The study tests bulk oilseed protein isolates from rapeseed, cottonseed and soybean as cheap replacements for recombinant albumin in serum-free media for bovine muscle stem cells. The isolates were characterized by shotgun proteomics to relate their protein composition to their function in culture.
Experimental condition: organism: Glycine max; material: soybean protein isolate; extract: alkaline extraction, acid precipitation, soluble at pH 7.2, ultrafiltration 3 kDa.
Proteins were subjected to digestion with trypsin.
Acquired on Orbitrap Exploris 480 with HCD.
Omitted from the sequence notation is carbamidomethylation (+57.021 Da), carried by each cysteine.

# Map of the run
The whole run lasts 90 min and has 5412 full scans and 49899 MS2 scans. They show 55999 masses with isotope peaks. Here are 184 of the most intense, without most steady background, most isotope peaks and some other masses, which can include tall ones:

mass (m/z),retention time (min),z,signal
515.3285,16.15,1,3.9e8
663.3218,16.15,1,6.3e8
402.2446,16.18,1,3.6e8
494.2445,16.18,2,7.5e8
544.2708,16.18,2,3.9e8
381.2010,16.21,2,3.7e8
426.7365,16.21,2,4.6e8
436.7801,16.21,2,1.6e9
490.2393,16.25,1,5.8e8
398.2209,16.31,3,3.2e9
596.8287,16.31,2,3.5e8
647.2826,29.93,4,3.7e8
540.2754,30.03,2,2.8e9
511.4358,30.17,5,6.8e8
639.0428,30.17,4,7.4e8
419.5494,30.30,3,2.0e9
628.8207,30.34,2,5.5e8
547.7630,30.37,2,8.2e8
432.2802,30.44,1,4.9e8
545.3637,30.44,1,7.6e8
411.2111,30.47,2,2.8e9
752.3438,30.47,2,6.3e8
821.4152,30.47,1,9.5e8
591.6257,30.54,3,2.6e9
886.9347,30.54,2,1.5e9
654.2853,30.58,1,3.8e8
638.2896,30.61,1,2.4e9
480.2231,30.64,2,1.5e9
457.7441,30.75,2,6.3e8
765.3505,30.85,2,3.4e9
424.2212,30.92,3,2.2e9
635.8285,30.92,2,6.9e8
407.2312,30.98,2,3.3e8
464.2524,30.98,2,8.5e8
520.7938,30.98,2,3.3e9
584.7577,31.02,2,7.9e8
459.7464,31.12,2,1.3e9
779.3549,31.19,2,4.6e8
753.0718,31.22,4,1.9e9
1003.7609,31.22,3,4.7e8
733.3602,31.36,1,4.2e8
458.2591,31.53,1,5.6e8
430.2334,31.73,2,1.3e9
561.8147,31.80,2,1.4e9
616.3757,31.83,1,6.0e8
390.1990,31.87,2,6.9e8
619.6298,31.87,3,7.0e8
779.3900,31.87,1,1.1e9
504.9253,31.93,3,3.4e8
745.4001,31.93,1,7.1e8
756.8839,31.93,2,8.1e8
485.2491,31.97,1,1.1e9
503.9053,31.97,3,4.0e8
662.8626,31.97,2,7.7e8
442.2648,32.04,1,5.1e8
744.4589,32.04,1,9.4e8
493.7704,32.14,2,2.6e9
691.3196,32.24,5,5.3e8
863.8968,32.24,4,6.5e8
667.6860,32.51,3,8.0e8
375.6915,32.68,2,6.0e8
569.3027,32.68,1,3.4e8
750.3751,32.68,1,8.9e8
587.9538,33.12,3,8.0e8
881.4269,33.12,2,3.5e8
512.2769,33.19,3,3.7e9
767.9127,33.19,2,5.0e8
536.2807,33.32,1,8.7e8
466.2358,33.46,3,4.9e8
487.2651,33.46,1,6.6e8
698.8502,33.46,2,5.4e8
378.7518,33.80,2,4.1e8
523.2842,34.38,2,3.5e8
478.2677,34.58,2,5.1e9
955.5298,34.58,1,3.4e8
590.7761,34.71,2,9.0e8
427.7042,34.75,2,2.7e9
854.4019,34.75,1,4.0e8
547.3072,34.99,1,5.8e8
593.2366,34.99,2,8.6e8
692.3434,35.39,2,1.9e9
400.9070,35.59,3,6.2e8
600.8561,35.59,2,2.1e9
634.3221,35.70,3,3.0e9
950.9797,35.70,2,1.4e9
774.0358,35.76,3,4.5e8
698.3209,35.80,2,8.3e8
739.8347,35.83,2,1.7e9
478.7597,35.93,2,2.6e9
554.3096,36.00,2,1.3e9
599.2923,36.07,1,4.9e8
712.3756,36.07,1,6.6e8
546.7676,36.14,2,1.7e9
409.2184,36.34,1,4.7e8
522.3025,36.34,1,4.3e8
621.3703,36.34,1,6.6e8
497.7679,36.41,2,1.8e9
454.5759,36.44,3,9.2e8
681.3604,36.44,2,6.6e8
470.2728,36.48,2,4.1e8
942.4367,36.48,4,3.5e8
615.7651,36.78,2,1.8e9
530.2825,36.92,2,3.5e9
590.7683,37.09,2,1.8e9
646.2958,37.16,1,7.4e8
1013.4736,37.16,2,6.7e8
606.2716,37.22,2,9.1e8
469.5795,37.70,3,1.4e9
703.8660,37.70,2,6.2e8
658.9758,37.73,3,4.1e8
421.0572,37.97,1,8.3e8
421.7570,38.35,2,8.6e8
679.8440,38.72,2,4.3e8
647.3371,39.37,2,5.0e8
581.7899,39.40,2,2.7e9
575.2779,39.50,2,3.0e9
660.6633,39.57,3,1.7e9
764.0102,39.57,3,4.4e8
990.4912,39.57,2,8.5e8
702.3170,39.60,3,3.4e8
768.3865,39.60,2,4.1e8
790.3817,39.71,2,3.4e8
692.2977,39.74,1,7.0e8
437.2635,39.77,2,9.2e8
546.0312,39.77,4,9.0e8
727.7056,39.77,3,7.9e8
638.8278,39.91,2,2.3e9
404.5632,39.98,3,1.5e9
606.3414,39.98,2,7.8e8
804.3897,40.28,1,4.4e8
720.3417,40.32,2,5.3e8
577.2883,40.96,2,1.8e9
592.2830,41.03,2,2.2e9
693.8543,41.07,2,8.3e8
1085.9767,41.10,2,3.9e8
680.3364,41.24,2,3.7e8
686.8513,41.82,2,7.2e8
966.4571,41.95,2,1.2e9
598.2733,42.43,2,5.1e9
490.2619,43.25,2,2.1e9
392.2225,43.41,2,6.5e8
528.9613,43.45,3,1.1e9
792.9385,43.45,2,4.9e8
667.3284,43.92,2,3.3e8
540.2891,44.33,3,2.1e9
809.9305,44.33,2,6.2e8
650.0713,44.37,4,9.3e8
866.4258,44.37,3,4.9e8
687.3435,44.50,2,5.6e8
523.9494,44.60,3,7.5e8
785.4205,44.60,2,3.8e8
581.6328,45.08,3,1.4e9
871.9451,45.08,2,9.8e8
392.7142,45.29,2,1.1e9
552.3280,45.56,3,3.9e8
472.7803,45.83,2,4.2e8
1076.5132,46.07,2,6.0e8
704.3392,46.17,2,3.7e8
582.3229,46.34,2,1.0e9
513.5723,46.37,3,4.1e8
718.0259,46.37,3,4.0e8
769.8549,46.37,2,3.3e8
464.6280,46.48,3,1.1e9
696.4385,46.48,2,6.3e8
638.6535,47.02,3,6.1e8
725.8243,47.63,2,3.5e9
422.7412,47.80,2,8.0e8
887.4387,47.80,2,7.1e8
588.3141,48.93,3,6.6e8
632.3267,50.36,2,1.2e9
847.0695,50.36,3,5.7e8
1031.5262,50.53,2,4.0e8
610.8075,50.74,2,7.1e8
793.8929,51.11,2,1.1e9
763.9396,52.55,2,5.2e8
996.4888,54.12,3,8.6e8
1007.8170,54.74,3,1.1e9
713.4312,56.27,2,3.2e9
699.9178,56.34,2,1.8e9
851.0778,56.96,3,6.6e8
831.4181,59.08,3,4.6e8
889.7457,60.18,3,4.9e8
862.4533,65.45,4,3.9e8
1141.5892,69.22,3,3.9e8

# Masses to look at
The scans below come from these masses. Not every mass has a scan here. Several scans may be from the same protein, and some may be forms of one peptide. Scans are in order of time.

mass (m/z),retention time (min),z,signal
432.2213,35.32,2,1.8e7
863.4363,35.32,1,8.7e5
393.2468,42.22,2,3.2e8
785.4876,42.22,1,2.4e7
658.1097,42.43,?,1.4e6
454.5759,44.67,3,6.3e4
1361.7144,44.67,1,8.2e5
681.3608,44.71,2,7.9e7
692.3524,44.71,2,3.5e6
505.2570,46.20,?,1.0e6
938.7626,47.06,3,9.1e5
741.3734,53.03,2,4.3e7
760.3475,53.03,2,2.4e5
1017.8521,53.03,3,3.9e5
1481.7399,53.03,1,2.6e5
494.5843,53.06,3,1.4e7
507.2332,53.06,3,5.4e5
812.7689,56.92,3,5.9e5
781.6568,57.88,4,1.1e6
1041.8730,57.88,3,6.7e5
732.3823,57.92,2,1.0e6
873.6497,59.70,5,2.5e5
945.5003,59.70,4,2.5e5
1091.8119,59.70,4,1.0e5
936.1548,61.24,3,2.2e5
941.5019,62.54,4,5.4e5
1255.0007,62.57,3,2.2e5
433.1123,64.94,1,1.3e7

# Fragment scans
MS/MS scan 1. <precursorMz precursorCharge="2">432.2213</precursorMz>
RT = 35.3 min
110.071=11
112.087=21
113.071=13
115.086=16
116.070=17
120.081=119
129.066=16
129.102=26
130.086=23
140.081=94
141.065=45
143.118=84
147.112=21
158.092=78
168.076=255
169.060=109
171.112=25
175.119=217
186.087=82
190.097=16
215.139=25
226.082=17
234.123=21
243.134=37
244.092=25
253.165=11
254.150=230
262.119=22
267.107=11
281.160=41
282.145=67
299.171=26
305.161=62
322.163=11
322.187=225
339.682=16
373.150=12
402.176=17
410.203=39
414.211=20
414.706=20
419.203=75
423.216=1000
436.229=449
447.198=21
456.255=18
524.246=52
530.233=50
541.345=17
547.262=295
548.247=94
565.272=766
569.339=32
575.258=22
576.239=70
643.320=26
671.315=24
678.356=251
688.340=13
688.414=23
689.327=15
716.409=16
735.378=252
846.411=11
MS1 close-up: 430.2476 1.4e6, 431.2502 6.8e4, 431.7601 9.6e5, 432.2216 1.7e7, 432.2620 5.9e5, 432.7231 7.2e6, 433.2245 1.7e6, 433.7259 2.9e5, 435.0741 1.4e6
Possible identities:
#1 QGIENFR (secure, 99%)
Protein: Sucrose-binding protein (SBP, Q04672)
Identified fragments: parent-H2O 2+ at 423.216, y4 at 565.272, y3 at 436.229, y4-H2O at 547.262, b2-H2O at 168.076, y6 at 735.378, y5 at 678.356, y2 at 322.187, y1 at 175.119, immonium F at 120.081, b2-NH3 at 169.060, y4-NH3 at 548.247, int(GI-CO) at 143.118, b2 at 186.087, a2 at 158.092, y3-NH3 at 419.203, b3-NH3 at 282.145, y2-NH3 at 305.161, b5-H2O at 524.246, b3-H2O at 281.160, b4-H2O at 410.203, int(IE) at 243.134, b3 at 299.171, int(IE-CO) at 215.139, int(EN) at 244.092, int(GI) at 171.112, b6-H2O at 671.315, int(NF) at 262.119, immonium R-NH3 at 112.087, int(NF-CO) at 234.123, int(EN-H2O) at 226.082, y5 2+ at 339.682, b6 at 689.327

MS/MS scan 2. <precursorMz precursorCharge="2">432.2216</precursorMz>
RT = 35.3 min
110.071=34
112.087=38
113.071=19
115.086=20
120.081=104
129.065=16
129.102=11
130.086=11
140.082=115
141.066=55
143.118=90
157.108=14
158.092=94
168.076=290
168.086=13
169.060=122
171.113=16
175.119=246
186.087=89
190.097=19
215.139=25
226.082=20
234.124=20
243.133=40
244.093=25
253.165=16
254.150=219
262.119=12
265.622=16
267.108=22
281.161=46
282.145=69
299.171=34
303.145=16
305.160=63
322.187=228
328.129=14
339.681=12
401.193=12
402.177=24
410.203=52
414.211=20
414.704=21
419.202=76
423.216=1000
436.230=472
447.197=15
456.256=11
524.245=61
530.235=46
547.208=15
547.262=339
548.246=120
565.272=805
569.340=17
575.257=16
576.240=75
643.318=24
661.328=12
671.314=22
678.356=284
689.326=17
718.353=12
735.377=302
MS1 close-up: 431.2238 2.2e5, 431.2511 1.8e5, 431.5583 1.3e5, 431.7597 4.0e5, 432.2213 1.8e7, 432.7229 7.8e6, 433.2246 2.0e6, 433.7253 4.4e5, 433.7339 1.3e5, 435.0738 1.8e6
The same precursor as scan 1 and at about the same time. Shared peaks include that scan's b6, y1, y2, y3, y4, y5, y5 2+ and y6.
Possible identities:
#1 QGIENFR (secure, 99%)
Protein: Sucrose-binding protein (SBP, Q04672)
Identified fragments: parent-H2O 2+ at 423.216, y4 at 565.272, y3 at 436.230, y4-H2O at 547.262, y6 at 735.377, b2-H2O at 168.076, y5 at 678.356, y1 at 175.119, y2 at 322.187, b2-NH3 at 169.060, y4-NH3 at 548.246, immonium F at 120.081, a2 at 158.092, int(GI-CO) at 143.118, b2 at 186.087, y3-NH3 at 419.202, b3-NH3 at 282.145, y2-NH3 at 305.160, b5-H2O at 524.245, b4-H2O at 410.203, b3-H2O at 281.161, int(IE) at 243.133, immonium R-NH3 at 112.087, b3 at 299.171, int(EN) at 244.093, int(IE-CO) at 215.139, b6-H2O at 671.314, int(EN-H2O) at 226.082, int(NF-CO) at 234.124, b6 at 689.326, int(GI) at 171.113, y1-H2O at 157.108, y5-NH3 at 661.328, y6-NH3 at 718.353, y5 2+ at 339.681, int(NF) at 262.119

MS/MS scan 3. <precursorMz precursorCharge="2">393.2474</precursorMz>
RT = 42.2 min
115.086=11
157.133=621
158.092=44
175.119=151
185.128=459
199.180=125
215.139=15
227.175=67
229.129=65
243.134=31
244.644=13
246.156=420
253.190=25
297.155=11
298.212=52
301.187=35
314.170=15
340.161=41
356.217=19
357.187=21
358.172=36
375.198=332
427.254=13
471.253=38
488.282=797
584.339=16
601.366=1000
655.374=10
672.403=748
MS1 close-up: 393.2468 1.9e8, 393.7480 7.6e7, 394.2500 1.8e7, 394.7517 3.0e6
Possible identities:
#1 LAILEAR (secure, 99%)
Protein: Sucrose-binding protein (SBP, Q04672)
Identified fragments: y5 at 601.366, y4 at 488.282, y6 at 672.403, a2 at 157.133, b2 at 185.128, y2 at 246.156, y3 at 375.198, y1 at 175.119, int(IL-CO) at 199.180, int(IL) at 227.175, y2-NH3 at 229.129, b3 at 298.212, y1-NH3 at 158.092, y4-NH3 at 471.253, y3-NH3 at 358.172, y5 2+ at 301.187, int(LE) at 243.134, y3-H2O at 357.187, int(ILE) at 356.217, y5-NH3 at 584.339, int(LE-CO) at 215.139, int(LEA) at 314.170, y4 2+ at 244.644, int(AILE) at 427.254, y6-NH3 at 655.374

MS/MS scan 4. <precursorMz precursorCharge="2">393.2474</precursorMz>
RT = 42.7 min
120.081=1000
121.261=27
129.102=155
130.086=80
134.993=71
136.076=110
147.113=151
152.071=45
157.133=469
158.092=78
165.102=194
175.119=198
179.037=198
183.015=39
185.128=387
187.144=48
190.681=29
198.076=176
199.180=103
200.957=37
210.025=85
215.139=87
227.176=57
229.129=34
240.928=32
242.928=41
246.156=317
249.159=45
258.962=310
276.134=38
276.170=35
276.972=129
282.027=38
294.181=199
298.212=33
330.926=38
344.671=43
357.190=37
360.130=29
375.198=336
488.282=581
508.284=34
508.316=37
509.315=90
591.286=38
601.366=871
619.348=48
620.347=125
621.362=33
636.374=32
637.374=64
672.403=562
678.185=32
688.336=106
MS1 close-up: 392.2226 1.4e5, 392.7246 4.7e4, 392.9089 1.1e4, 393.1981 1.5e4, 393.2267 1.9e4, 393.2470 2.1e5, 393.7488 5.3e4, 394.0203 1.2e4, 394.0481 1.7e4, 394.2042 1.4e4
The same precursor as scan 3 and at about the same time. The peaks in common include scan 3's b2, b3, y1, y2, y3, y4, y5 and y6.
Possible identities:
#1 LAILEAR (probable, 95%)
Protein: Sucrose-binding protein (SBP, Q04672)
Identified fragments: y5 at 601.366, y4 at 488.282, y6 at 672.403, a2 at 157.133, b2 at 185.128, y3 at 375.198, y2 at 246.156, y1 at 175.119, int(IL-CO) at 199.180, y1-NH3 at 158.092, int(IL) at 227.176, y3-H2O at 357.190, y2-NH3 at 229.129, b3 at 298.212

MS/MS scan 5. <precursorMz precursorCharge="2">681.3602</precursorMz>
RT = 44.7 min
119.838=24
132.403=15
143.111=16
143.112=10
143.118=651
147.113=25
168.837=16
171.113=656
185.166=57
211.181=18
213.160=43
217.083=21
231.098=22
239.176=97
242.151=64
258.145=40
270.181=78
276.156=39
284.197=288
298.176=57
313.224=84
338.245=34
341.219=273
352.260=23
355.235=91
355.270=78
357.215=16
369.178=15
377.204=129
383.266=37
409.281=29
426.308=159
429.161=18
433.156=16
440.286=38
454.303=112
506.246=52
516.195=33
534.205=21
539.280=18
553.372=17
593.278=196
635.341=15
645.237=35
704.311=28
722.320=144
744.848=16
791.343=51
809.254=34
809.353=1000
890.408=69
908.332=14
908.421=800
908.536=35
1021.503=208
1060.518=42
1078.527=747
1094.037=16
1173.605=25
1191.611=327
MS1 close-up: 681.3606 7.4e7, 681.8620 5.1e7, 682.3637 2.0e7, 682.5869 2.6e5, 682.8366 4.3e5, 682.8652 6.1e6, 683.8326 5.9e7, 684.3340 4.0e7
Possible identities:
#1 AVLGLVSESETEK (secure, 99%)
Protein: Sucrose-binding protein (SBP, Q04672)
Identified fragments: y7 at 809.353, y8 at 908.421, y10 at 1078.527, b2 at 171.113, a2 at 143.118, y11 at 1191.611, b3 at 284.197, b4 at 341.219, y9 at 1021.503, y5 at 593.278, a5 at 426.308, y6 at 722.320, y3 at 377.204, b5 at 454.303, a4 at 313.224, int(VLG) at 270.181, y8-H2O at 890.408, int(VL-CO) at 185.166, y4 at 506.246, y7-H2O at 791.343, int(VL) at 213.160, y10-H2O at 1060.518, y2-H2O at 258.145, y2 at 276.156, int(VLGL) at 383.266, y6-H2O at 704.311, y1 at 147.113, y11-H2O at 1173.605, int(ET) at 231.098, int(SE) at 217.083, b6 at 553.372, int(SESE) at 433.156, int(GLVS) at 357.215

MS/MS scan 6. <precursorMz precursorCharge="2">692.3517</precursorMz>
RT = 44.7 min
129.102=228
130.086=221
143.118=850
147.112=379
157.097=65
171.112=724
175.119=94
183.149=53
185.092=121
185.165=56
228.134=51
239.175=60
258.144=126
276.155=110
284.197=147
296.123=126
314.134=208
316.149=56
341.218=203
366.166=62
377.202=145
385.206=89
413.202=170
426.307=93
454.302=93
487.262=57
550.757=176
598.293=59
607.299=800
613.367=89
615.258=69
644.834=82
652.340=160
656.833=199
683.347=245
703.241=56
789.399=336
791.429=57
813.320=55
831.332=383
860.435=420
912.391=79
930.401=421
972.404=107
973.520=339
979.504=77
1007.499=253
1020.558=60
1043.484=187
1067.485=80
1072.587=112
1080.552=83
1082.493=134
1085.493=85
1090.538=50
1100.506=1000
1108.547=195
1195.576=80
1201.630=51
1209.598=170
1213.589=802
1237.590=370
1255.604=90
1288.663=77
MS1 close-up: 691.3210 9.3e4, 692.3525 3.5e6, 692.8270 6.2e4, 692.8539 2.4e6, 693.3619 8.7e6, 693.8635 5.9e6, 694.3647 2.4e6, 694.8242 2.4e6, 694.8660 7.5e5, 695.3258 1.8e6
Relative to scan 5, the neutral mass is about 21.98 Da heavier. Recurring here: that scan's b2, b3, b4, b5, y1, y2 and y3. Moved by the same mass: scan 5's y7 to 831.332, y8 to 930.401, y9 to 1043.484, y10 to 1100.506, y11 to 1213.589.
Possible identities:
#1 AVLGLVSESETEK with a sodium ion in place of a proton (+21.982 Da); the site is not settled (probable, 90%)
Protein: Sucrose-binding protein (SBP, Q04672)
Identified fragments: y10 at 1100.506, a2 at 143.118, y11 at 1213.589, y11 2+ at 607.299, b2 at 171.112, y8 at 930.401, y7 at 831.332, y1 at 147.112, b12 at 1237.590, b10 at 1007.499, parent-H2O 2+ at 683.347, y1-H2O at 129.102, y1-NH3 at 130.086, b4 at 341.218, y12 2+ at 656.833, b11 at 1108.547, y9 at 1043.484, y10 2+ at 550.757, a12 at 1209.598, b3 at 284.197, y3 at 377.202, y10-H2O at 1082.493, y2-H2O at 258.144, y2 at 276.155, b5 at 454.302, a5 at 426.307, a11 at 1080.552, y11-H2O at 1195.576, y8-H2O at 912.391, a10 at 979.504, y11-H2O 2+ at 598.293, b8 at 791.429, y7-H2O at 813.320, b11-H2O at 1090.538

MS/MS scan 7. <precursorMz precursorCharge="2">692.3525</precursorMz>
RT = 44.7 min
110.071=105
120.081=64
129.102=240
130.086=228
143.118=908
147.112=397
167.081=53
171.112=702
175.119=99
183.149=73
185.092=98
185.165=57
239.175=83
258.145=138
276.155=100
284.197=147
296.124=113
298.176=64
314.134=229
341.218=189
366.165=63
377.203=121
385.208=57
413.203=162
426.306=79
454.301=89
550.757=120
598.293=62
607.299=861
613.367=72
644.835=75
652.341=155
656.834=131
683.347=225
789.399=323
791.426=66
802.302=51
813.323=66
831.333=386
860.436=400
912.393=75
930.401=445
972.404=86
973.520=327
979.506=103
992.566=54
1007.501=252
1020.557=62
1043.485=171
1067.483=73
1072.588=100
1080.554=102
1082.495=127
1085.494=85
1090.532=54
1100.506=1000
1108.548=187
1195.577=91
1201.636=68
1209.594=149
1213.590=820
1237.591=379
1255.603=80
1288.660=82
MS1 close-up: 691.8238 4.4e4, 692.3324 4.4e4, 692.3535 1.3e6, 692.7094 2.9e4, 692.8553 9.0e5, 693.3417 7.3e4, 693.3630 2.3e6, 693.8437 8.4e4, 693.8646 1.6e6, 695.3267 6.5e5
Same precursor as scan 6 and at about the same time. Recurring here: scan 6's y7, y8, y9, y10, y10 2+, y11, y11 2+ and y12 2+.
Possible identities:
#1 AVLGLVSESETEK + a sodium ion in place of a proton (+21.982 Da) (site open) (probable, 90%)
Protein: Sucrose-binding protein (SBP, Q04672)
Identified fragments: y10 at 1100.506, a2 at 143.118, y11 2+ at 607.299, y11 at 1213.590, b2 at 171.112, y8 at 930.401, y1 at 147.112, y7 at 831.333, b12 at 1237.591, b10 at 1007.501, y1-H2O at 129.102, y1-NH3 at 130.086, parent-H2O 2+ at 683.347, b4 at 341.218, b11 at 1108.548, y9 at 1043.485, a12 at 1209.594, b3 at 284.197, y2-H2O at 258.145, y12 2+ at 656.834, y10-H2O at 1082.495, y3 at 377.203, y10 2+ at 550.757, a10 at 979.506, a11 at 1080.554, y2 at 276.155, y11-H2O at 1195.577, b5 at 454.301, a5 at 426.306, y8-H2O at 912.393, b8 at 791.426, y7-H2O at 813.323, y11-H2O 2+ at 598.293, b11-H2O at 1090.532

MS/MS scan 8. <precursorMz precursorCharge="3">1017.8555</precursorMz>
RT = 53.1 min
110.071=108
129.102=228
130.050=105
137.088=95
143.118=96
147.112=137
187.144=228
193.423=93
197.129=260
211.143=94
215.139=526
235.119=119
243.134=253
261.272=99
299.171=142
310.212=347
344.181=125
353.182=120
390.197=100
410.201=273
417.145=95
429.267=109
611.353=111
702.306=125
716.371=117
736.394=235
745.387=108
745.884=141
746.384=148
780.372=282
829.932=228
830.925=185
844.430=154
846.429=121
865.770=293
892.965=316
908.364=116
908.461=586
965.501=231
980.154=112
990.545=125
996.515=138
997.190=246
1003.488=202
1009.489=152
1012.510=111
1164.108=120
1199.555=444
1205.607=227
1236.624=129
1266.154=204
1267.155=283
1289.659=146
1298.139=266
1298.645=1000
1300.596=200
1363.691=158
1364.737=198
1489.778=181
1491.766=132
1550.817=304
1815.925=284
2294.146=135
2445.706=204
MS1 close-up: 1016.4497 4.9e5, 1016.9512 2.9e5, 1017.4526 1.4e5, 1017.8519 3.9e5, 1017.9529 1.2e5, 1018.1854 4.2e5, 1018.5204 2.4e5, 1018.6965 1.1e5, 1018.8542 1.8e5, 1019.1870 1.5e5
Possible identities: no peptide assigned

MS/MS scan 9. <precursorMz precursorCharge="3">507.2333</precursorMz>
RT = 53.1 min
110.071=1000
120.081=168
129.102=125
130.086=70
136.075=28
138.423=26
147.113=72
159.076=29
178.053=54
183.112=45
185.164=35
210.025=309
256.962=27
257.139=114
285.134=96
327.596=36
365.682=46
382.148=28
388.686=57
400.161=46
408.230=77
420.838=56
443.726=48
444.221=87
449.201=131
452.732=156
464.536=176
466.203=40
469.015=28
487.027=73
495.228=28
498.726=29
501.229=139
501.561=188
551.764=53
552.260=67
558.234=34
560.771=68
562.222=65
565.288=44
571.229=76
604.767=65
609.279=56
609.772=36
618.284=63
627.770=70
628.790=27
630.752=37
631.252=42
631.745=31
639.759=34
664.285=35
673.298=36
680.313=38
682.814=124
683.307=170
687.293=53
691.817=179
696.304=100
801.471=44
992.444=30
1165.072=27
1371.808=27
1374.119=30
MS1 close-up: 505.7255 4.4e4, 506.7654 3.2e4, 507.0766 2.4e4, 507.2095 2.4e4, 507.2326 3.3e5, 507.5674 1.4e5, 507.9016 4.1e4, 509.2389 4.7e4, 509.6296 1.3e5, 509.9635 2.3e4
Possible identities:
#1 HFDSEVVFFNIK + a calcium ion in place of two protons (+37.947 Da) (site open) (probable, 90%)
Protein: Sucrose-binding protein (SBP, Q04672)
Identified fragments: immonium H at 110.071, parent-NH3 3+ at 501.561, y11 2+ at 691.817, y11-NH3 2+ at 683.307, immonium F at 120.081, parent-H2O 3+ at 501.229, y1-H2O at 129.102, y11-H2O 2+ at 682.814, a2 at 257.139, b2 at 285.134, y1 at 147.113, y1-NH3 at 130.086, y9 2+ at 560.771, y9-NH3 2+ at 552.260, y10 2+ at 618.284, y10-H2O 2+ at 609.279, b11 2+ at 687.293, y9-H2O 2+ at 551.764, b3 at 400.161, b10 2+ M+1 at 631.252, b10 2+ at 630.752, y10-NH3 2+ at 609.772, b5 2+ at 327.596, b3-H2O at 382.148

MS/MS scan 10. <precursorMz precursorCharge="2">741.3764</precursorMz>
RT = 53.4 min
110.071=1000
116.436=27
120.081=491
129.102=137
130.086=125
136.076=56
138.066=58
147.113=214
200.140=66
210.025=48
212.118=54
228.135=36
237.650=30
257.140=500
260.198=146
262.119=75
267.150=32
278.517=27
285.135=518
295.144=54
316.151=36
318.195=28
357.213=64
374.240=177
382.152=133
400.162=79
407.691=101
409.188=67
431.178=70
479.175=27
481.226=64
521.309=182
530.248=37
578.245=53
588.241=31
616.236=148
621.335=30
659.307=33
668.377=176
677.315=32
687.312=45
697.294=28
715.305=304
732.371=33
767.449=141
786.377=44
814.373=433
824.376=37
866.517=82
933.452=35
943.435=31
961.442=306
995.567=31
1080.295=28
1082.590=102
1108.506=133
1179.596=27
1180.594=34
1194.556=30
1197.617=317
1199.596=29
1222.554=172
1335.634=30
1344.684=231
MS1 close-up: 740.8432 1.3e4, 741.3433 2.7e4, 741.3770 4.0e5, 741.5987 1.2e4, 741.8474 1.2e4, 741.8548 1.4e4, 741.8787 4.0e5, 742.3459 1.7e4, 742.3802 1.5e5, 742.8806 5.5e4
Compared with scan 9, the neutral mass is about 37.94 Da lighter. The peaks in common include scan 9's b2, b3 and y1.
Possible identities:
#1 HFDSEVVFFNIK (secure, 99%)
Protein: Sucrose-binding protein (SBP, Q04672)
Identified fragments: immonium H at 110.071, b2 at 285.135, a2 at 257.140, immonium F at 120.081, b7 at 814.373, y10 at 1197.617, b8 at 961.442, b6 at 715.305, y11 at 1344.684, y1 at 147.113, y4 at 521.309, y3 at 374.240, y5 at 668.377, b10 at 1222.554, b5 at 616.236, y2 at 260.198, y6 at 767.449, y1-H2O at 129.102, b3-H2O at 382.152, b9 at 1108.506, y1-NH3 at 130.086, y9 at 1082.590, b7 2+ at 407.691, y7 at 866.517, b3 at 400.162, int(FN) at 262.119, int(DSEV) at 431.178, int(FFN) at 409.188, int(NI-CO) at 200.140, y3-NH3 at 357.213, b8 2+ at 481.226, int(FF) at 295.144, a6 at 687.312, a7 at 786.377, int(NI) at 228.135, int(SEV) at 316.151, a8 at 933.452, y10-NH3 at 1180.594, parent-H2O 2+ at 732.371, int(FF-CO) at 267.150, a5 at 588.241, b8-H2O at 943.435, a10 at 1194.556, b11 at 1335.634, b6-H2O at 697.294, int(FDSE) at 479.175, y10-H2O at 1179.596

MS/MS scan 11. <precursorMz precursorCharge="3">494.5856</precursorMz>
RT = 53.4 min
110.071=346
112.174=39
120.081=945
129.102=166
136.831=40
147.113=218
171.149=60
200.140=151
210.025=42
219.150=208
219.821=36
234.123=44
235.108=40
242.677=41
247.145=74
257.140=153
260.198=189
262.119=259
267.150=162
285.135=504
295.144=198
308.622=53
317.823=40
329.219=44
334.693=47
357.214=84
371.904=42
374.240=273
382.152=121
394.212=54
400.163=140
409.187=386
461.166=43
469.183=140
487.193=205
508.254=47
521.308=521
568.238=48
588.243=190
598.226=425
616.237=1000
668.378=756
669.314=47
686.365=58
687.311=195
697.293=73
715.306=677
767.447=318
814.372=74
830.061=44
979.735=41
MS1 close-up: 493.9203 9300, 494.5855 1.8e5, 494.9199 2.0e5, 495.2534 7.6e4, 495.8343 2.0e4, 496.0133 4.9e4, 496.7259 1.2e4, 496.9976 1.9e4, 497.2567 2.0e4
The same neutral mass as scan 10, at another charge and at about the same time. Recurring here: that scan's b6, b7, y1, y2, y3, y4, y5 and y6.
Possible identities:
#1 HFDSEVVFFNIK (secure, 99%)
Protein: Sucrose-binding protein (SBP, Q04672)
Identified fragments: b5 at 616.237, immonium F at 120.081, y5 at 668.378, b6 at 715.306, y4 at 521.308, b2 at 285.135, b5-H2O at 598.226, int(FFN) at 409.187, immonium H at 110.071, y6 at 767.447, y3 at 374.240, int(FN) at 262.119, y1 at 147.113, int(VF-CO) at 219.150, b4 at 487.193, int(FF) at 295.144, a6 at 687.311, a5 at 588.243, y2 at 260.198, y1-H2O at 129.102, int(FF-CO) at 267.150, a2 at 257.140, b3 at 400.163, b4-H2O at 469.183, b3-H2O at 382.152, y3-NH3 at 357.214, int(VF) at 247.145, b7 at 814.372, b6-H2O at 697.293, int(VFF) at 394.212, b5 2+ at 308.622, int(VFFN) at 508.254, y5 2+ at 334.693, int(FN-CO) at 234.123

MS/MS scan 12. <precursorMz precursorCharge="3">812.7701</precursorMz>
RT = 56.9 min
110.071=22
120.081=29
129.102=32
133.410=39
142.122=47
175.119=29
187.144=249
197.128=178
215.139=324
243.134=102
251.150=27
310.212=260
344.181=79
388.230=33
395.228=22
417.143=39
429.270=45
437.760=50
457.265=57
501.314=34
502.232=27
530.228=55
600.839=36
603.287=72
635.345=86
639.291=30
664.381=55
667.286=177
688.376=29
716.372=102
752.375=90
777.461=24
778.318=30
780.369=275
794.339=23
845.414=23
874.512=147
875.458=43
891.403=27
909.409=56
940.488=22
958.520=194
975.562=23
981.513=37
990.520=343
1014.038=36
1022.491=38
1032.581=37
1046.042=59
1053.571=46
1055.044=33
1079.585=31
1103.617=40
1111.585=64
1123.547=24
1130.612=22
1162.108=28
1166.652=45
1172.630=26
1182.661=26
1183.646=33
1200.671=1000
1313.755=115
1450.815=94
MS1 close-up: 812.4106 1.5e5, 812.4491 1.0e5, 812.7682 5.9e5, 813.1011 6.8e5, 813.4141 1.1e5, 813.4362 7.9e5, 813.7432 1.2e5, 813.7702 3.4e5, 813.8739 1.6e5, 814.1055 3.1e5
Possible identities:
#1 ITLEPGDM[Oxidation]IHIPAGTPLYIVNR (secure, 98%)
Protein: Sucrose-binding protein (SBP, Q04672)
Identified fragments: y11 at 1200.671, y18 2+ at 990.520, b2 at 215.139, b3-H2O at 310.212, a2 at 187.144, y18-CH4SO 2+ at 958.520, b2-H2O at 197.128, int(PGDM[Oxidation]IH) at 667.286, y7 at 874.512, y12 at 1313.755, int(LE) at 243.134, y13 at 1450.815, int(TLE) at 344.181, y20 2+ at 1111.585, y19-H2O 2+ at 1046.042, b4 at 457.265, y5 at 664.381, int(PGDM[Oxidation]I) at 530.228, y7 2+ at 437.760, a4 at 429.270, y10 at 1103.617, int(PGDM[Oxidation]) at 417.143, y18-H2O 2+ at 981.513, y9 at 1032.581, y11 2+ at 600.839, y4 at 501.314, y11-NH3 at 1183.646, y19 2+ at 1055.044, y3 at 388.230, y20-CH4SO 2+ at 1079.585, y1 at 175.119, y21 2+ at 1162.108, int(IH) at 251.150, b11-CH4SO at 1172.630, y11-H2O at 1182.661, y6 at 777.461, b10 at 1123.547, y8 at 975.562, immonium H at 110.071

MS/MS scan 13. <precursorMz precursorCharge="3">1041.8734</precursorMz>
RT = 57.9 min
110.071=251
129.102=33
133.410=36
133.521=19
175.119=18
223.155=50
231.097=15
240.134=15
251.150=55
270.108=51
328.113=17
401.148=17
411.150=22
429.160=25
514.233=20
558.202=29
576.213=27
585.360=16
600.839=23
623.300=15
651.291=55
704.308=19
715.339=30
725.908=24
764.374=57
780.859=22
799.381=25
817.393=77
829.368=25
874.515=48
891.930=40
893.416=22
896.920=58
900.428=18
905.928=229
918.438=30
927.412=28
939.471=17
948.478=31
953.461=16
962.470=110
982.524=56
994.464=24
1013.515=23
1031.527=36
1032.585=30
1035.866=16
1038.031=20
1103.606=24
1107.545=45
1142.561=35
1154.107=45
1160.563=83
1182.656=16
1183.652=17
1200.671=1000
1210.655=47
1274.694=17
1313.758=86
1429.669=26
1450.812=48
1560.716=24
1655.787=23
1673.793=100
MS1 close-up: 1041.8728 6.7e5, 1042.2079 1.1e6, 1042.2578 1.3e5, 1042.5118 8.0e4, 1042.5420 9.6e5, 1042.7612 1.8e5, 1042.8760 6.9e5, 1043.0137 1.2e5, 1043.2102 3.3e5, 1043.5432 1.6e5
Compared with scan 12, this peptide measures about 687.31 Da heavier. Shared peaks include scan 12's y1, y7, y9, y10, y11, y11 2+, y12 and y13.
Possible identities:
#1 ESETEKITLEPGDMIHIPAGTPLYIVNR (secure, 99%)
Protein: Sucrose-binding protein (SBP, Q04672)
Identified fragments: y11 at 1200.671, immonium H at 110.071, b16 2+ at 905.928, b17 2+ at 962.470, b15 at 1673.793, y12 at 1313.758, b10 at 1160.563, b7 at 817.393, b16-H2O 2+ at 896.920, y18 2+ at 982.524, int(PGDMIH) at 651.291, int(IH) at 251.150, int(PGD) at 270.108, int(IH-CO) at 223.155, y7 at 874.515, y13 at 1450.812, y22 2+ at 1210.655, y21 2+ at 1154.107, b9 at 1031.527, b10-H2O at 1142.561, b8 at 918.438, b13 2+ at 715.339, y9 at 1032.585, b5-H2O at 558.202, b5 at 576.213, b13 at 1429.669, b4-H2O at 429.160, b7-H2O at 799.381, y10 at 1103.606, b14 at 1560.716, y13 2+ at 725.908, b15-H2O at 1655.787, b9-H2O at 1013.515, y11 2+ at 600.839, b14 2+ at 780.859, y19-H2O 2+ at 1038.031, int(PGDMI) at 514.233, b6 at 704.308, b8-H2O at 900.428, y1 at 175.119, y11-NH3 at 1183.652, int(PGDM) at 401.148, b3-H2O at 328.113, y23 2+ at 1274.694, y11-H2O at 1182.656, parent-H2O 3+ at 1035.866, b17-H2O 2+ at 953.461, int(ET) at 231.097

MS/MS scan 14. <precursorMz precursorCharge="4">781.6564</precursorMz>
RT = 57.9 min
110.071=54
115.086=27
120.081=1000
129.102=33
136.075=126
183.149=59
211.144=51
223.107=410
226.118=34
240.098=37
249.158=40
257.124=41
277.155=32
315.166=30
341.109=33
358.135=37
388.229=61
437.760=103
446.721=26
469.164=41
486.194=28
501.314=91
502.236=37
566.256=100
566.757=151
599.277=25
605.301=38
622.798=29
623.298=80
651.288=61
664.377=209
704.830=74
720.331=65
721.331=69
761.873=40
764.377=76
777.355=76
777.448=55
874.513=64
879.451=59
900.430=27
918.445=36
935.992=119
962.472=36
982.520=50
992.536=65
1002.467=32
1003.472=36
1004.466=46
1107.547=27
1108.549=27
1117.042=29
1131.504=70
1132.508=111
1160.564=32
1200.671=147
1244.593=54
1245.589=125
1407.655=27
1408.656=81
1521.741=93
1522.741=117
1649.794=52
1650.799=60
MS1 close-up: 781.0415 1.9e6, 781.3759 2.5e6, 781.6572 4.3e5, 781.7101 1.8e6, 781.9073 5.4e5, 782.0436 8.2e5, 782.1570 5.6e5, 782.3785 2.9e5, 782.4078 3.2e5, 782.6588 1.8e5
Same neutral mass as scan 13, in a different charge state and at about the same time. The peaks in common include scan 13's b8, b10, b17 2+, y7, y11 and y18 2+.
Possible identities:
#1 ESETEKITLEPGDMIHIPAGTPLYIVNR (probable, 90%)
Protein: Sucrose-binding protein (SBP, Q04672)
Identified fragments: y5 at 664.377, y11 at 1200.671, immonium Y at 136.075, y7 2+ at 437.760, y4 at 501.314, y7 at 874.513, int(PGDMIH) at 651.288, y3 at 388.229, immonium H at 110.071, y18 2+ at 982.520, b8 at 918.445, b17 2+ at 962.472, int(PAG) at 226.118, b10 at 1160.564, b21-NH3 2+ at 1117.042, b8-H2O at 900.430

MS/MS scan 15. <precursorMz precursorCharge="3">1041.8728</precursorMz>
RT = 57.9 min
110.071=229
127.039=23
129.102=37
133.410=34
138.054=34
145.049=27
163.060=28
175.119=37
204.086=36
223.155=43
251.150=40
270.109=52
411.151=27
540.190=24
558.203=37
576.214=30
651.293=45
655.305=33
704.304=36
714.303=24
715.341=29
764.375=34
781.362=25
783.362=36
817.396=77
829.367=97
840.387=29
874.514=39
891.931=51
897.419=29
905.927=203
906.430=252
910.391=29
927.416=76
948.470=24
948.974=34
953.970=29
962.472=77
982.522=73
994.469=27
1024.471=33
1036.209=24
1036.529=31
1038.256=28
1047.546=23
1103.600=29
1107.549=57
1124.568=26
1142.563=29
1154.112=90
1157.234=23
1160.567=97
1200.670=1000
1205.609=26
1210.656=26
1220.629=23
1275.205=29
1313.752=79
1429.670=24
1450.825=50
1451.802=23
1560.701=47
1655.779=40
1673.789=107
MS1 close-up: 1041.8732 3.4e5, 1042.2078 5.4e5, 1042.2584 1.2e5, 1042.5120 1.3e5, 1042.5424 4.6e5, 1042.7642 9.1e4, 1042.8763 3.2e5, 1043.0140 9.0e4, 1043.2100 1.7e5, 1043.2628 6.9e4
Same neutral mass as scan 14, at another charge and at about the same time. Shared peaks include scan 14's b10, b17 2+, y7, y11 and y18 2+.
Possible identities:
#1 ESETEKITLEPGDMIHIPAGTPLYIVNR (probable, 90%)
Protein: Sucrose-binding protein (SBP, Q04672)
Identified fragments: y11 at 1200.670, b16 2+ M+1 at 906.430, immonium H at 110.071, b16 2+ at 905.927, b15 at 1673.789, b10 at 1160.567, y21 2+ at 1154.112, y12 at 1313.752, b7 at 817.396, b17 2+ at 962.472, y18 2+ at 982.522, int(PGD) at 270.109, y13 at 1450.825, b14 at 1560.701, int(PGDMIH) at 651.293, int(IH-CO) at 223.155, b15-H2O at 1655.779, int(IH) at 251.150, y7 at 874.514, y1 at 175.119, b5-H2O at 558.203, b6 at 704.304, b5 at 576.214, b10-H2O at 1142.563, b16-NH3 2+ at 897.419, b17-NH3 2+ at 953.970, b13 2+ at 715.341, y22 2+ at 1210.656, parent-NH3 3+ at 1036.209, b13 at 1429.670

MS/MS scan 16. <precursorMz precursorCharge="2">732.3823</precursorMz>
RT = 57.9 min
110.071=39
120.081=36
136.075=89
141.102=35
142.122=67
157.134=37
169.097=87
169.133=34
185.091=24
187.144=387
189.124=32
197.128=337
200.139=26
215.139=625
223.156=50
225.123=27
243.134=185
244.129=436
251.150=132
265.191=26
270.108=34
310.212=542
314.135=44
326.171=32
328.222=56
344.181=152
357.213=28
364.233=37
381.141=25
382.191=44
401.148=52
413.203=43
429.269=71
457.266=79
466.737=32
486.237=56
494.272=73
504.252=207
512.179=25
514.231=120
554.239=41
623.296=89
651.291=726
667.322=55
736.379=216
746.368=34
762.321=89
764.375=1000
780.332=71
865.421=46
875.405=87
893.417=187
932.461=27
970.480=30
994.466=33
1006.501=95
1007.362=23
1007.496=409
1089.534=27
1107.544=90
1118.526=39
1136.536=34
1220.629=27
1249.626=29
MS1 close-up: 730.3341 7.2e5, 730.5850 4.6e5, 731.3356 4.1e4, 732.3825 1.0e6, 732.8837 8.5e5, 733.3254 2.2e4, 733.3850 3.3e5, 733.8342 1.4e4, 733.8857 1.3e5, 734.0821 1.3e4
Against scan 12, the neutral mass is about 972.54 Da lighter. Shared peaks include scan 12's b2 and b4. Moved by the same mass, divided by the ion's charge: scan 12's y18 2+ to 504.252 (y10 2+ here).
Possible identities:
#1 ITLEPGDMIHIPAG (probable, 85%)
#2 none of these (outside chance, 15%)
Protein: Sucrose-binding protein (SBP, Q04672)
Identified fragments: int(PGDMIH) at 651.291, b2 at 215.139, b3-H2O at 310.212, y3 at 244.129, y10 at 1007.496, a2 at 187.144, b2-H2O at 197.128, y10 2+ at 504.252, int(LE) at 243.134, int(TLE) at 344.181, int(IH) at 251.150, int(PGDMI) at 514.231, b10 at 1107.544, int(PA) at 169.097, b4 at 457.266, y5 at 494.272, a4 at 429.269, b3 at 328.222, int(PGDM) at 401.148, int(IH-CO) at 223.156, int(MIH) at 382.191, immonium H at 110.071, y11-H2O at 1118.526, int(IHI) at 364.233, int(PA-CO) at 141.102, y11 at 1136.536, int(PGD) at 270.108, int(TLE-H2O) at 326.171, b9 at 970.480, y12 at 1249.626, y4 at 357.213, b11 at 1220.629, int(LE-H2O) at 225.123, b10-H2O at 1089.534

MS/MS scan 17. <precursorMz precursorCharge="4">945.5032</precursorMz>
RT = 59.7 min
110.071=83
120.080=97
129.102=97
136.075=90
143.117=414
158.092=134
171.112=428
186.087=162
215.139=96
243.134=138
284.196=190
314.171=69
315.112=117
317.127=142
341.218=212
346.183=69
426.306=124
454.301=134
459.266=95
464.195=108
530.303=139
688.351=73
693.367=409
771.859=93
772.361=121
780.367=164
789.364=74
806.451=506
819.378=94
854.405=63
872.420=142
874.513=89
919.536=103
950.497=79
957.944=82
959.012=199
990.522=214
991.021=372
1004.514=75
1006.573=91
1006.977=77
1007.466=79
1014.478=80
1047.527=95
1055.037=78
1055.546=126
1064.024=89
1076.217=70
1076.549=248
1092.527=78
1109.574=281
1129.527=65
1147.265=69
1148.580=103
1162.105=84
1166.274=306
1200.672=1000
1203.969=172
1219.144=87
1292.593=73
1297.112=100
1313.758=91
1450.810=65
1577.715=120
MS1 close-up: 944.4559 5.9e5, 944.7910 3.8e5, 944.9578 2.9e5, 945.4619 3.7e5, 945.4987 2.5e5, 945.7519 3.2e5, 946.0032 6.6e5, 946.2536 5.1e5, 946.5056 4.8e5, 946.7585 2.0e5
Compared with scan 12, this peptide measures about 1342.70 Da heavier. Recurring here: that scan's y7, y11, y12, y13, y18 2+, y19 2+ and y21 2+.
Possible identities:
#1 AVLGLVSESETEKITLEPGDM[Oxidation]IHIPAGTPLYIVNR (probable, 90%)
Protein: Sucrose-binding protein (SBP, Q04672)
Identified fragments: y11 at 1200.672, b2 at 171.112, a2 at 143.117, y18 2+ M+1 at 991.021, y29 3+ M+1 at 1076.549, y18 2+ at 990.522, b4 at 341.218, b3 at 284.196, b5 at 454.301, y1-NH3 at 158.092, y19 2+ M+1 at 1055.546, a5 at 426.306, y12 at 1313.758, immonium Y at 136.075, y7 at 874.513, y21 2+ at 1162.105, immonium H at 110.071, y19 2+ at 1055.037, y29 3+ at 1076.217, y13 at 1450.810

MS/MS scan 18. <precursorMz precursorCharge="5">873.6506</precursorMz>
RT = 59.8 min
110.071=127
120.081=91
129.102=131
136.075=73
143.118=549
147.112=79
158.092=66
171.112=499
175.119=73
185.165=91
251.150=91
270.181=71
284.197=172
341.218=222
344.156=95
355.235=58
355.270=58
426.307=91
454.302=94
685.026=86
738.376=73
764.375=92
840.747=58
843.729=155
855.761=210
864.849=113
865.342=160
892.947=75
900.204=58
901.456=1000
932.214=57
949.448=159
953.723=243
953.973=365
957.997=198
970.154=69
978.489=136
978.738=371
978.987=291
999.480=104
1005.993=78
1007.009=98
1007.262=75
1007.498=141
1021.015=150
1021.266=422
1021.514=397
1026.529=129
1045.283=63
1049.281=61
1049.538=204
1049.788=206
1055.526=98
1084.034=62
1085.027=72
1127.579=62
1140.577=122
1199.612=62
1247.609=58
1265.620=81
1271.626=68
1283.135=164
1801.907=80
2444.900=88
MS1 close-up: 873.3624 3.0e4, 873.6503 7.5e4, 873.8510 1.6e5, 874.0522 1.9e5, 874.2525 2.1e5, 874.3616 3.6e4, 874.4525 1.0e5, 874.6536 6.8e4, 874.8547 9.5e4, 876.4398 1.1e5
Compared with scan 5, the neutral mass is about 3002.51 Da heavier. The peaks in common include scan 5's b2, b3, b4, b5 and y1.
Possible identities:
#1 AVLGLVSESETEKITLEPGDMIHIPAGTPLYIVNRDENDK (probable, 90%)
Protein: Sucrose-binding protein (SBP, Q04672)
Identified fragments: y16 2+ at 901.456, a2 at 143.118, b2 at 171.112, b4 at 341.218, y23 3+ at 855.761, y17 2+ at 957.997, b3 at 284.197, y23 2+ at 1283.135, y1-H2O at 129.102, y18 2+ at 1026.529, immonium H at 110.071, b5 at 454.302, int(IH) at 251.150, a5 at 426.307, y10 at 1265.620, y16 at 1801.907, y1 at 147.112, y16-NH3 2+ at 892.947, y12 2+ at 738.376, immonium Y at 136.075, int(VLG) at 270.181, y26 3+ at 970.154, y10-H2O at 1247.609

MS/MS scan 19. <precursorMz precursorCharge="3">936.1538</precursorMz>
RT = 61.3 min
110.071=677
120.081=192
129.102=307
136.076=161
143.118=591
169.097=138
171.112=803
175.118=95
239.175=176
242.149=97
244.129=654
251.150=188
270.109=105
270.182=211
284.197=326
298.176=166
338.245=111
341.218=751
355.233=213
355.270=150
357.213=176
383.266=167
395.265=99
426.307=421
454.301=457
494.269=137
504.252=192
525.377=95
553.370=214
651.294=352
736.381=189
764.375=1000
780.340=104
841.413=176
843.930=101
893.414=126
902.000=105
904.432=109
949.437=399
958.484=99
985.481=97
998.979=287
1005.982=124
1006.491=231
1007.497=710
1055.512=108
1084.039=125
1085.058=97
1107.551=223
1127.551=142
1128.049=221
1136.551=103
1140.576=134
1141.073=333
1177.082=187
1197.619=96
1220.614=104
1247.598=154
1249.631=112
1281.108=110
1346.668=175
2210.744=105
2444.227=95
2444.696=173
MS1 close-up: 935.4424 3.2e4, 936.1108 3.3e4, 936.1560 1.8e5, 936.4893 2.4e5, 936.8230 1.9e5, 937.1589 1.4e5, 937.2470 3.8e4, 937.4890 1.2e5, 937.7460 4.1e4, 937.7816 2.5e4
Against scan 16, the neutral mass is about 1342.69 Da heavier. Recurring here: scan 16's y3, y4, y5, y10, y10 2+ and y12.
Possible identities:
#1 AVLGLVSESETEKITLEPGDMIHIPAG (probable, 90%)
Protein: Sucrose-binding protein (SBP, Q04672)
Identified fragments: b2 at 171.112, b4 at 341.218, y10 at 1007.497, immonium H at 110.071, y3 at 244.129, a2 at 143.118, b5 at 454.301, a5 at 426.307, int(PGDMIH) at 651.294, b3 at 284.197, y21 2+ M+1 at 1128.049, b6 at 553.370, int(VLG) at 270.182, y10 2+ at 504.252, int(IH) at 251.150, y22 2+ at 1177.082, y4 at 357.213, int(VLGL) at 383.266, y21 2+ at 1127.551, int(PA) at 169.097, y5 at 494.269, y20 2+ at 1084.039, y12 at 1249.631, int(PGD) at 270.109, a6 at 525.377

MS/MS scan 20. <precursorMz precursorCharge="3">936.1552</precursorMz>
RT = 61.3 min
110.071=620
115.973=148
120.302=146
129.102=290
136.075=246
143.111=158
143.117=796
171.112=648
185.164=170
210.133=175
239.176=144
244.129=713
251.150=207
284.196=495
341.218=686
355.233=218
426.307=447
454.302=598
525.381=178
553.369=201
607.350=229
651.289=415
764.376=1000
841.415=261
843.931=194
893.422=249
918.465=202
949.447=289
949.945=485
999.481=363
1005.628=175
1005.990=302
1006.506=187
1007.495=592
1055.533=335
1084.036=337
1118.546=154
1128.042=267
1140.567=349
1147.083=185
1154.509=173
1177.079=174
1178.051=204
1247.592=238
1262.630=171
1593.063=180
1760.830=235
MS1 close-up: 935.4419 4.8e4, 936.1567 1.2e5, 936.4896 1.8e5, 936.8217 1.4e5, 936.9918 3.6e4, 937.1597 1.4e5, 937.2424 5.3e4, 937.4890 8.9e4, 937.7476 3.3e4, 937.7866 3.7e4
The same precursor as scan 19 and at about the same time. Shared peaks include scan 19's b3, b4, b5, b6, y3, y10, y20 2+ and y22 2+.
Possible identities:
#1 AVLGLVSESETEKITLEPGDMIHIPAG (probable, 90%)
Protein: Sucrose-binding protein (SBP, Q04672)
Identified fragments: a2 at 143.117, y3 at 244.129, b4 at 341.218, b2 at 171.112, immonium H at 110.071, b5 at 454.302, y10 at 1007.495, b3 at 284.196, a5 at 426.307, int(PGDMIH) at 651.289, y20 2+ at 1084.036, y6 at 607.350, int(IH) at 251.150, b6 at 553.369, y22 2+ at 1177.079

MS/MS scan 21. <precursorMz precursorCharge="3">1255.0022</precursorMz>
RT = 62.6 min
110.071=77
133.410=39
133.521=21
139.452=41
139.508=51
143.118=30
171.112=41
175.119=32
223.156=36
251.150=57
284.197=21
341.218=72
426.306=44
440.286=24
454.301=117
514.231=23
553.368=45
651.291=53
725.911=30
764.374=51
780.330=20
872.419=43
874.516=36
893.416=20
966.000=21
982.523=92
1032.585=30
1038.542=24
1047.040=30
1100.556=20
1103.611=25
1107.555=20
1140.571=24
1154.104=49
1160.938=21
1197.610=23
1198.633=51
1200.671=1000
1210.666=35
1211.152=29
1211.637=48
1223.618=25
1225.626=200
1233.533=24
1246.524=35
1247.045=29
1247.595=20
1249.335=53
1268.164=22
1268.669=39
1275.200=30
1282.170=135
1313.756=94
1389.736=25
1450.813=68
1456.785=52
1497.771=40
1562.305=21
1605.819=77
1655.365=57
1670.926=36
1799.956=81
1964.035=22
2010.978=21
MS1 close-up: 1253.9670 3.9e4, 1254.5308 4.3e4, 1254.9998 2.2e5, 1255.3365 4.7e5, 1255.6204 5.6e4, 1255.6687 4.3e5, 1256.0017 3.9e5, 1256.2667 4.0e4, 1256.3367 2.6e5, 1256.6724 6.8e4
Against scan 17, the neutral mass is about 16.00 Da lighter. Shared peaks include that scan's b2, b3, b4, b5, y7, y11, y12 and y13. Shifted by that mass, divided by the ion's charge: scan 17's y18 2+ to 982.523, y19 2+ to 1047.040, y21 2+ to 1154.104.
Possible identities:
#1 AVLGLVSESETEKITLEPGDMIHIPAGTPLYIVNR (secure, 99%)
Protein: Sucrose-binding protein (SBP, Q04672)
Identified fragments: y11 at 1200.671, b23 2+ at 1225.626, b24 2+ at 1282.170, b5 at 454.301, y12 at 1313.756, y18 2+ at 982.523, b17 at 1799.956, immonium H at 110.071, y29 2+ at 1605.819, b4 at 341.218, y13 at 1450.813, int(IH) at 251.150, y30 2+ at 1655.365, int(PGDMIH) at 651.291, parent-NH3 3+ at 1249.335, b14 at 1456.785, y21 2+ at 1154.104, b6 at 553.368, a5 at 426.306, b2 at 171.112, y27 2+ at 1497.771, int(IH-CO) at 223.156, y7 at 874.516, b16 at 1670.926, y22 2+ at 1210.666, y1 at 175.119, y9 at 1032.585, a2 at 143.118, y19 2+ at 1047.040, y13 2+ at 725.911, y10 at 1103.611, y25 2+ at 1389.736, y19-NH3 2+ at 1038.542, int(PGDMI) at 514.231, b12-H2O at 1197.610, y18 at 1964.035, y28 2+ at 1562.305, b3 at 284.197, b21 2+ at 1100.556

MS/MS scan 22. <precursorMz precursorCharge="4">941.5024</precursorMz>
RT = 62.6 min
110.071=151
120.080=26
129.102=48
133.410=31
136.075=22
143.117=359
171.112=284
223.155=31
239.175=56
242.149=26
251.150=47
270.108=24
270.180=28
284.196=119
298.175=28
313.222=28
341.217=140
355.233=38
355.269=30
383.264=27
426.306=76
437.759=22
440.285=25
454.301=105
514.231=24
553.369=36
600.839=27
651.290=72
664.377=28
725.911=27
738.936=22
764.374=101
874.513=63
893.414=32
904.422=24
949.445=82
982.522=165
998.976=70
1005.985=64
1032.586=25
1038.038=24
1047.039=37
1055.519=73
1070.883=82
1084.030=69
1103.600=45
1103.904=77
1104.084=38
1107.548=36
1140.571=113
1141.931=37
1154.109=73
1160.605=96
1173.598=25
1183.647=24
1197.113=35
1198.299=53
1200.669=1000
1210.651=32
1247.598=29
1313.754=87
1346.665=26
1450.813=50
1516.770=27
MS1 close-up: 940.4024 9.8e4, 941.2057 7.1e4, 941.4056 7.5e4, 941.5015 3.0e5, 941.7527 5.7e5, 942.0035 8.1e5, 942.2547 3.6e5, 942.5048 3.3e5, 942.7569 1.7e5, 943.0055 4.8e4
Same neutral mass as scan 21, at another charge and at about the same time. Recurring here: that scan's y11, y12, y13, y13 2+, y18 2+, y19 2+, y21 2+ and y22 2+.
Possible identities:
#1 AVLGLVSESETEKITLEPGDMIHIPAGTPLYIVNR (probable, 90%)
Protein: Sucrose-binding protein (SBP, Q04672)
Identified fragments: y11 at 1200.669, a2 at 143.117, b2 at 171.112, y18 2+ at 982.522, immonium H at 110.071, b4 at 341.217, b3 at 284.196, b5 at 454.301, y32 3+ at 1160.605, y12 at 1313.754, y29 3+ at 1070.883, y30 3+ at 1103.904, a5 at 426.306, y21 2+ at 1154.109, int(PGDMIH) at 651.290, y7 at 874.513, y33 3+ at 1198.299, y13 at 1450.813, int(IH) at 251.150, y19 2+ at 1047.039, b6 at 553.369, y22 2+ at 1210.651, int(IH-CO) at 223.155, a4 at 313.222, y5 at 664.377, int(VLG) at 270.180, y11 2+ at 600.839, y13 2+ at 725.911, int(VLGL) at 383.264, y9 at 1032.586, int(PGD) at 270.108, y19-H2O 2+ at 1038.038, y11-NH3 at 1183.647, int(PGDMI) at 514.231, immonium Y at 136.075, y7 2+ at 437.759

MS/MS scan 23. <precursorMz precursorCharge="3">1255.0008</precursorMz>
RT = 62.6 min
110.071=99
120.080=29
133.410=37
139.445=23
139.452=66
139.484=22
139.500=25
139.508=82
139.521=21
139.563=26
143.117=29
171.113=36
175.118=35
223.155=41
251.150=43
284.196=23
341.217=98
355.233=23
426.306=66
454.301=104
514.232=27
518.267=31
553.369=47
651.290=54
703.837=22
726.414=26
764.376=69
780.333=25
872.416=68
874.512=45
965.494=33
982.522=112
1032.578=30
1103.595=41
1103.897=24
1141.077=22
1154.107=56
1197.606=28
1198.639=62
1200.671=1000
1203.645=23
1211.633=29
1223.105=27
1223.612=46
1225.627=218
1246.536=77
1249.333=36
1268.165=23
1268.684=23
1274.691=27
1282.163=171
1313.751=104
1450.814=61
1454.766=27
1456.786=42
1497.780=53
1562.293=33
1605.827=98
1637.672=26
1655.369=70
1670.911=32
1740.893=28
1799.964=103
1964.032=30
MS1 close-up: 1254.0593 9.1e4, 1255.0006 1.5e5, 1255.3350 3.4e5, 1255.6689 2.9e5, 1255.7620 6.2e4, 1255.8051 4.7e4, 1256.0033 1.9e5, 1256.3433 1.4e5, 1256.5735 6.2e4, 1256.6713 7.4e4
The same neutral mass as scan 22, at another charge and at about the same time. The peaks in common include that scan's b6, y7, y9, y11, y12, y13, y18 2+ and y21 2+.
Possible identities:
#1 AVLGLVSESETEKITLEPGDMIHIPAGTPLYIVNR (secure, 99%)
Protein: Sucrose-binding protein (SBP, Q04672)
Identified fragments: y11 at 1200.671, b23 2+ at 1225.627, b24 2+ at 1282.163, y18 2+ at 982.522, b5 at 454.301, y12 at 1313.751, b17 at 1799.964, immonium H at 110.071, y29 2+ at 1605.827, b4 at 341.217, y30 2+ at 1655.369, a5 at 426.306, y13 at 1450.814, y21 2+ at 1154.107, int(PGDMIH) at 651.290, y27 2+ at 1497.780, b6 at 553.369, y7 at 874.512, int(IH) at 251.150, b14 at 1456.786, int(IH-CO) at 223.155, y20 2+ at 1103.595, parent-NH3 3+ at 1249.333, b2 at 171.113, y1 at 175.118, y28 2+ at 1562.293, b16 at 1670.911, y18 at 1964.032, y9 at 1032.578, a2 at 143.117, b12-H2O at 1197.606, int(PGDMI) at 514.232, y23 2+ at 1274.691, b3 at 284.196

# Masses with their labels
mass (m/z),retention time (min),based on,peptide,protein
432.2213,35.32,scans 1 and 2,QGIENFR,SBP
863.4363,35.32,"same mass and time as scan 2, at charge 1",QGIENFR,SBP
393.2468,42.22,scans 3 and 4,LAILEAR,SBP
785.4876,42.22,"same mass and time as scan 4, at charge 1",LAILEAR,SBP
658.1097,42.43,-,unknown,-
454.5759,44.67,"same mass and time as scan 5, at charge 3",AVLGLVSESETEK,SBP
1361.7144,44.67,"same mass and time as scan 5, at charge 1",AVLGLVSESETEK,SBP
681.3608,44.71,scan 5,AVLGLVSESETEK,SBP
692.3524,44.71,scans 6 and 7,"AVLGLVSESETEK and a sodium ion in place of a proton (+21.982 Da), position not fixed by the fragments",SBP
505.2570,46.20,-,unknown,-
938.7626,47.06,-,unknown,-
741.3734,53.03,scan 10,HFDSEVVFFNIK,SBP
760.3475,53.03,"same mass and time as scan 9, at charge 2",HFDSEVVFFNIK + a calcium ion in place of two protons (+37.947 Da) (site open),SBP
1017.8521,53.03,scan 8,unknown,-
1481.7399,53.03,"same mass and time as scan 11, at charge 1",HFDSEVVFFNIK,SBP
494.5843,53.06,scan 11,HFDSEVVFFNIK,SBP
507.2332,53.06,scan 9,"HFDSEVVFFNIK plus a calcium ion in place of two protons (+37.947 Da), site not determined",SBP
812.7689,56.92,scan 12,ITLEPGDM[Oxidation]IHIPAGTPLYIVNR,SBP
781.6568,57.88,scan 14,ESETEKITLEPGDMIHIPAGTPLYIVNR,SBP
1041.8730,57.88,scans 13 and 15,ESETEKITLEPGDMIHIPAGTPLYIVNR,SBP
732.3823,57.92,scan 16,ITLEPGDMIHIPAG,SBP
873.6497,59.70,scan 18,AVLGLVSESETEKITLEPGDMIHIPAGTPLYIVNRDENDK,SBP
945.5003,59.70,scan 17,AVLGLVSESETEKITLEPGDM[Oxidation]IHIPAGTPLYIVNR,SBP
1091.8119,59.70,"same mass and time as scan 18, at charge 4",AVLGLVSESETEKITLEPGDMIHIPAGTPLYIVNRDENDK,SBP
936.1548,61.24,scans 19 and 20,AVLGLVSESETEKITLEPGDMIHIPAG,SBP
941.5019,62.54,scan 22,AVLGLVSESETEKITLEPGDMIHIPAGTPLYIVNR,SBP
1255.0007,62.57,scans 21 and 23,AVLGLVSESETEKITLEPGDMIHIPAGTPLYIVNR,SBP
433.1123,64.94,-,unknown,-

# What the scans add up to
- Scans 1, 2, 3, 4, 5, 6, 7, 9, 10, 11, 12, 13, 14, 15, 16, 17, 18, 19, 20, 21, 22 and 23: 10 peptides of Sucrose-binding protein (SBP, Q04672). These scans cover residues 143-156, 165-176 and 179-218 of its 524 residues.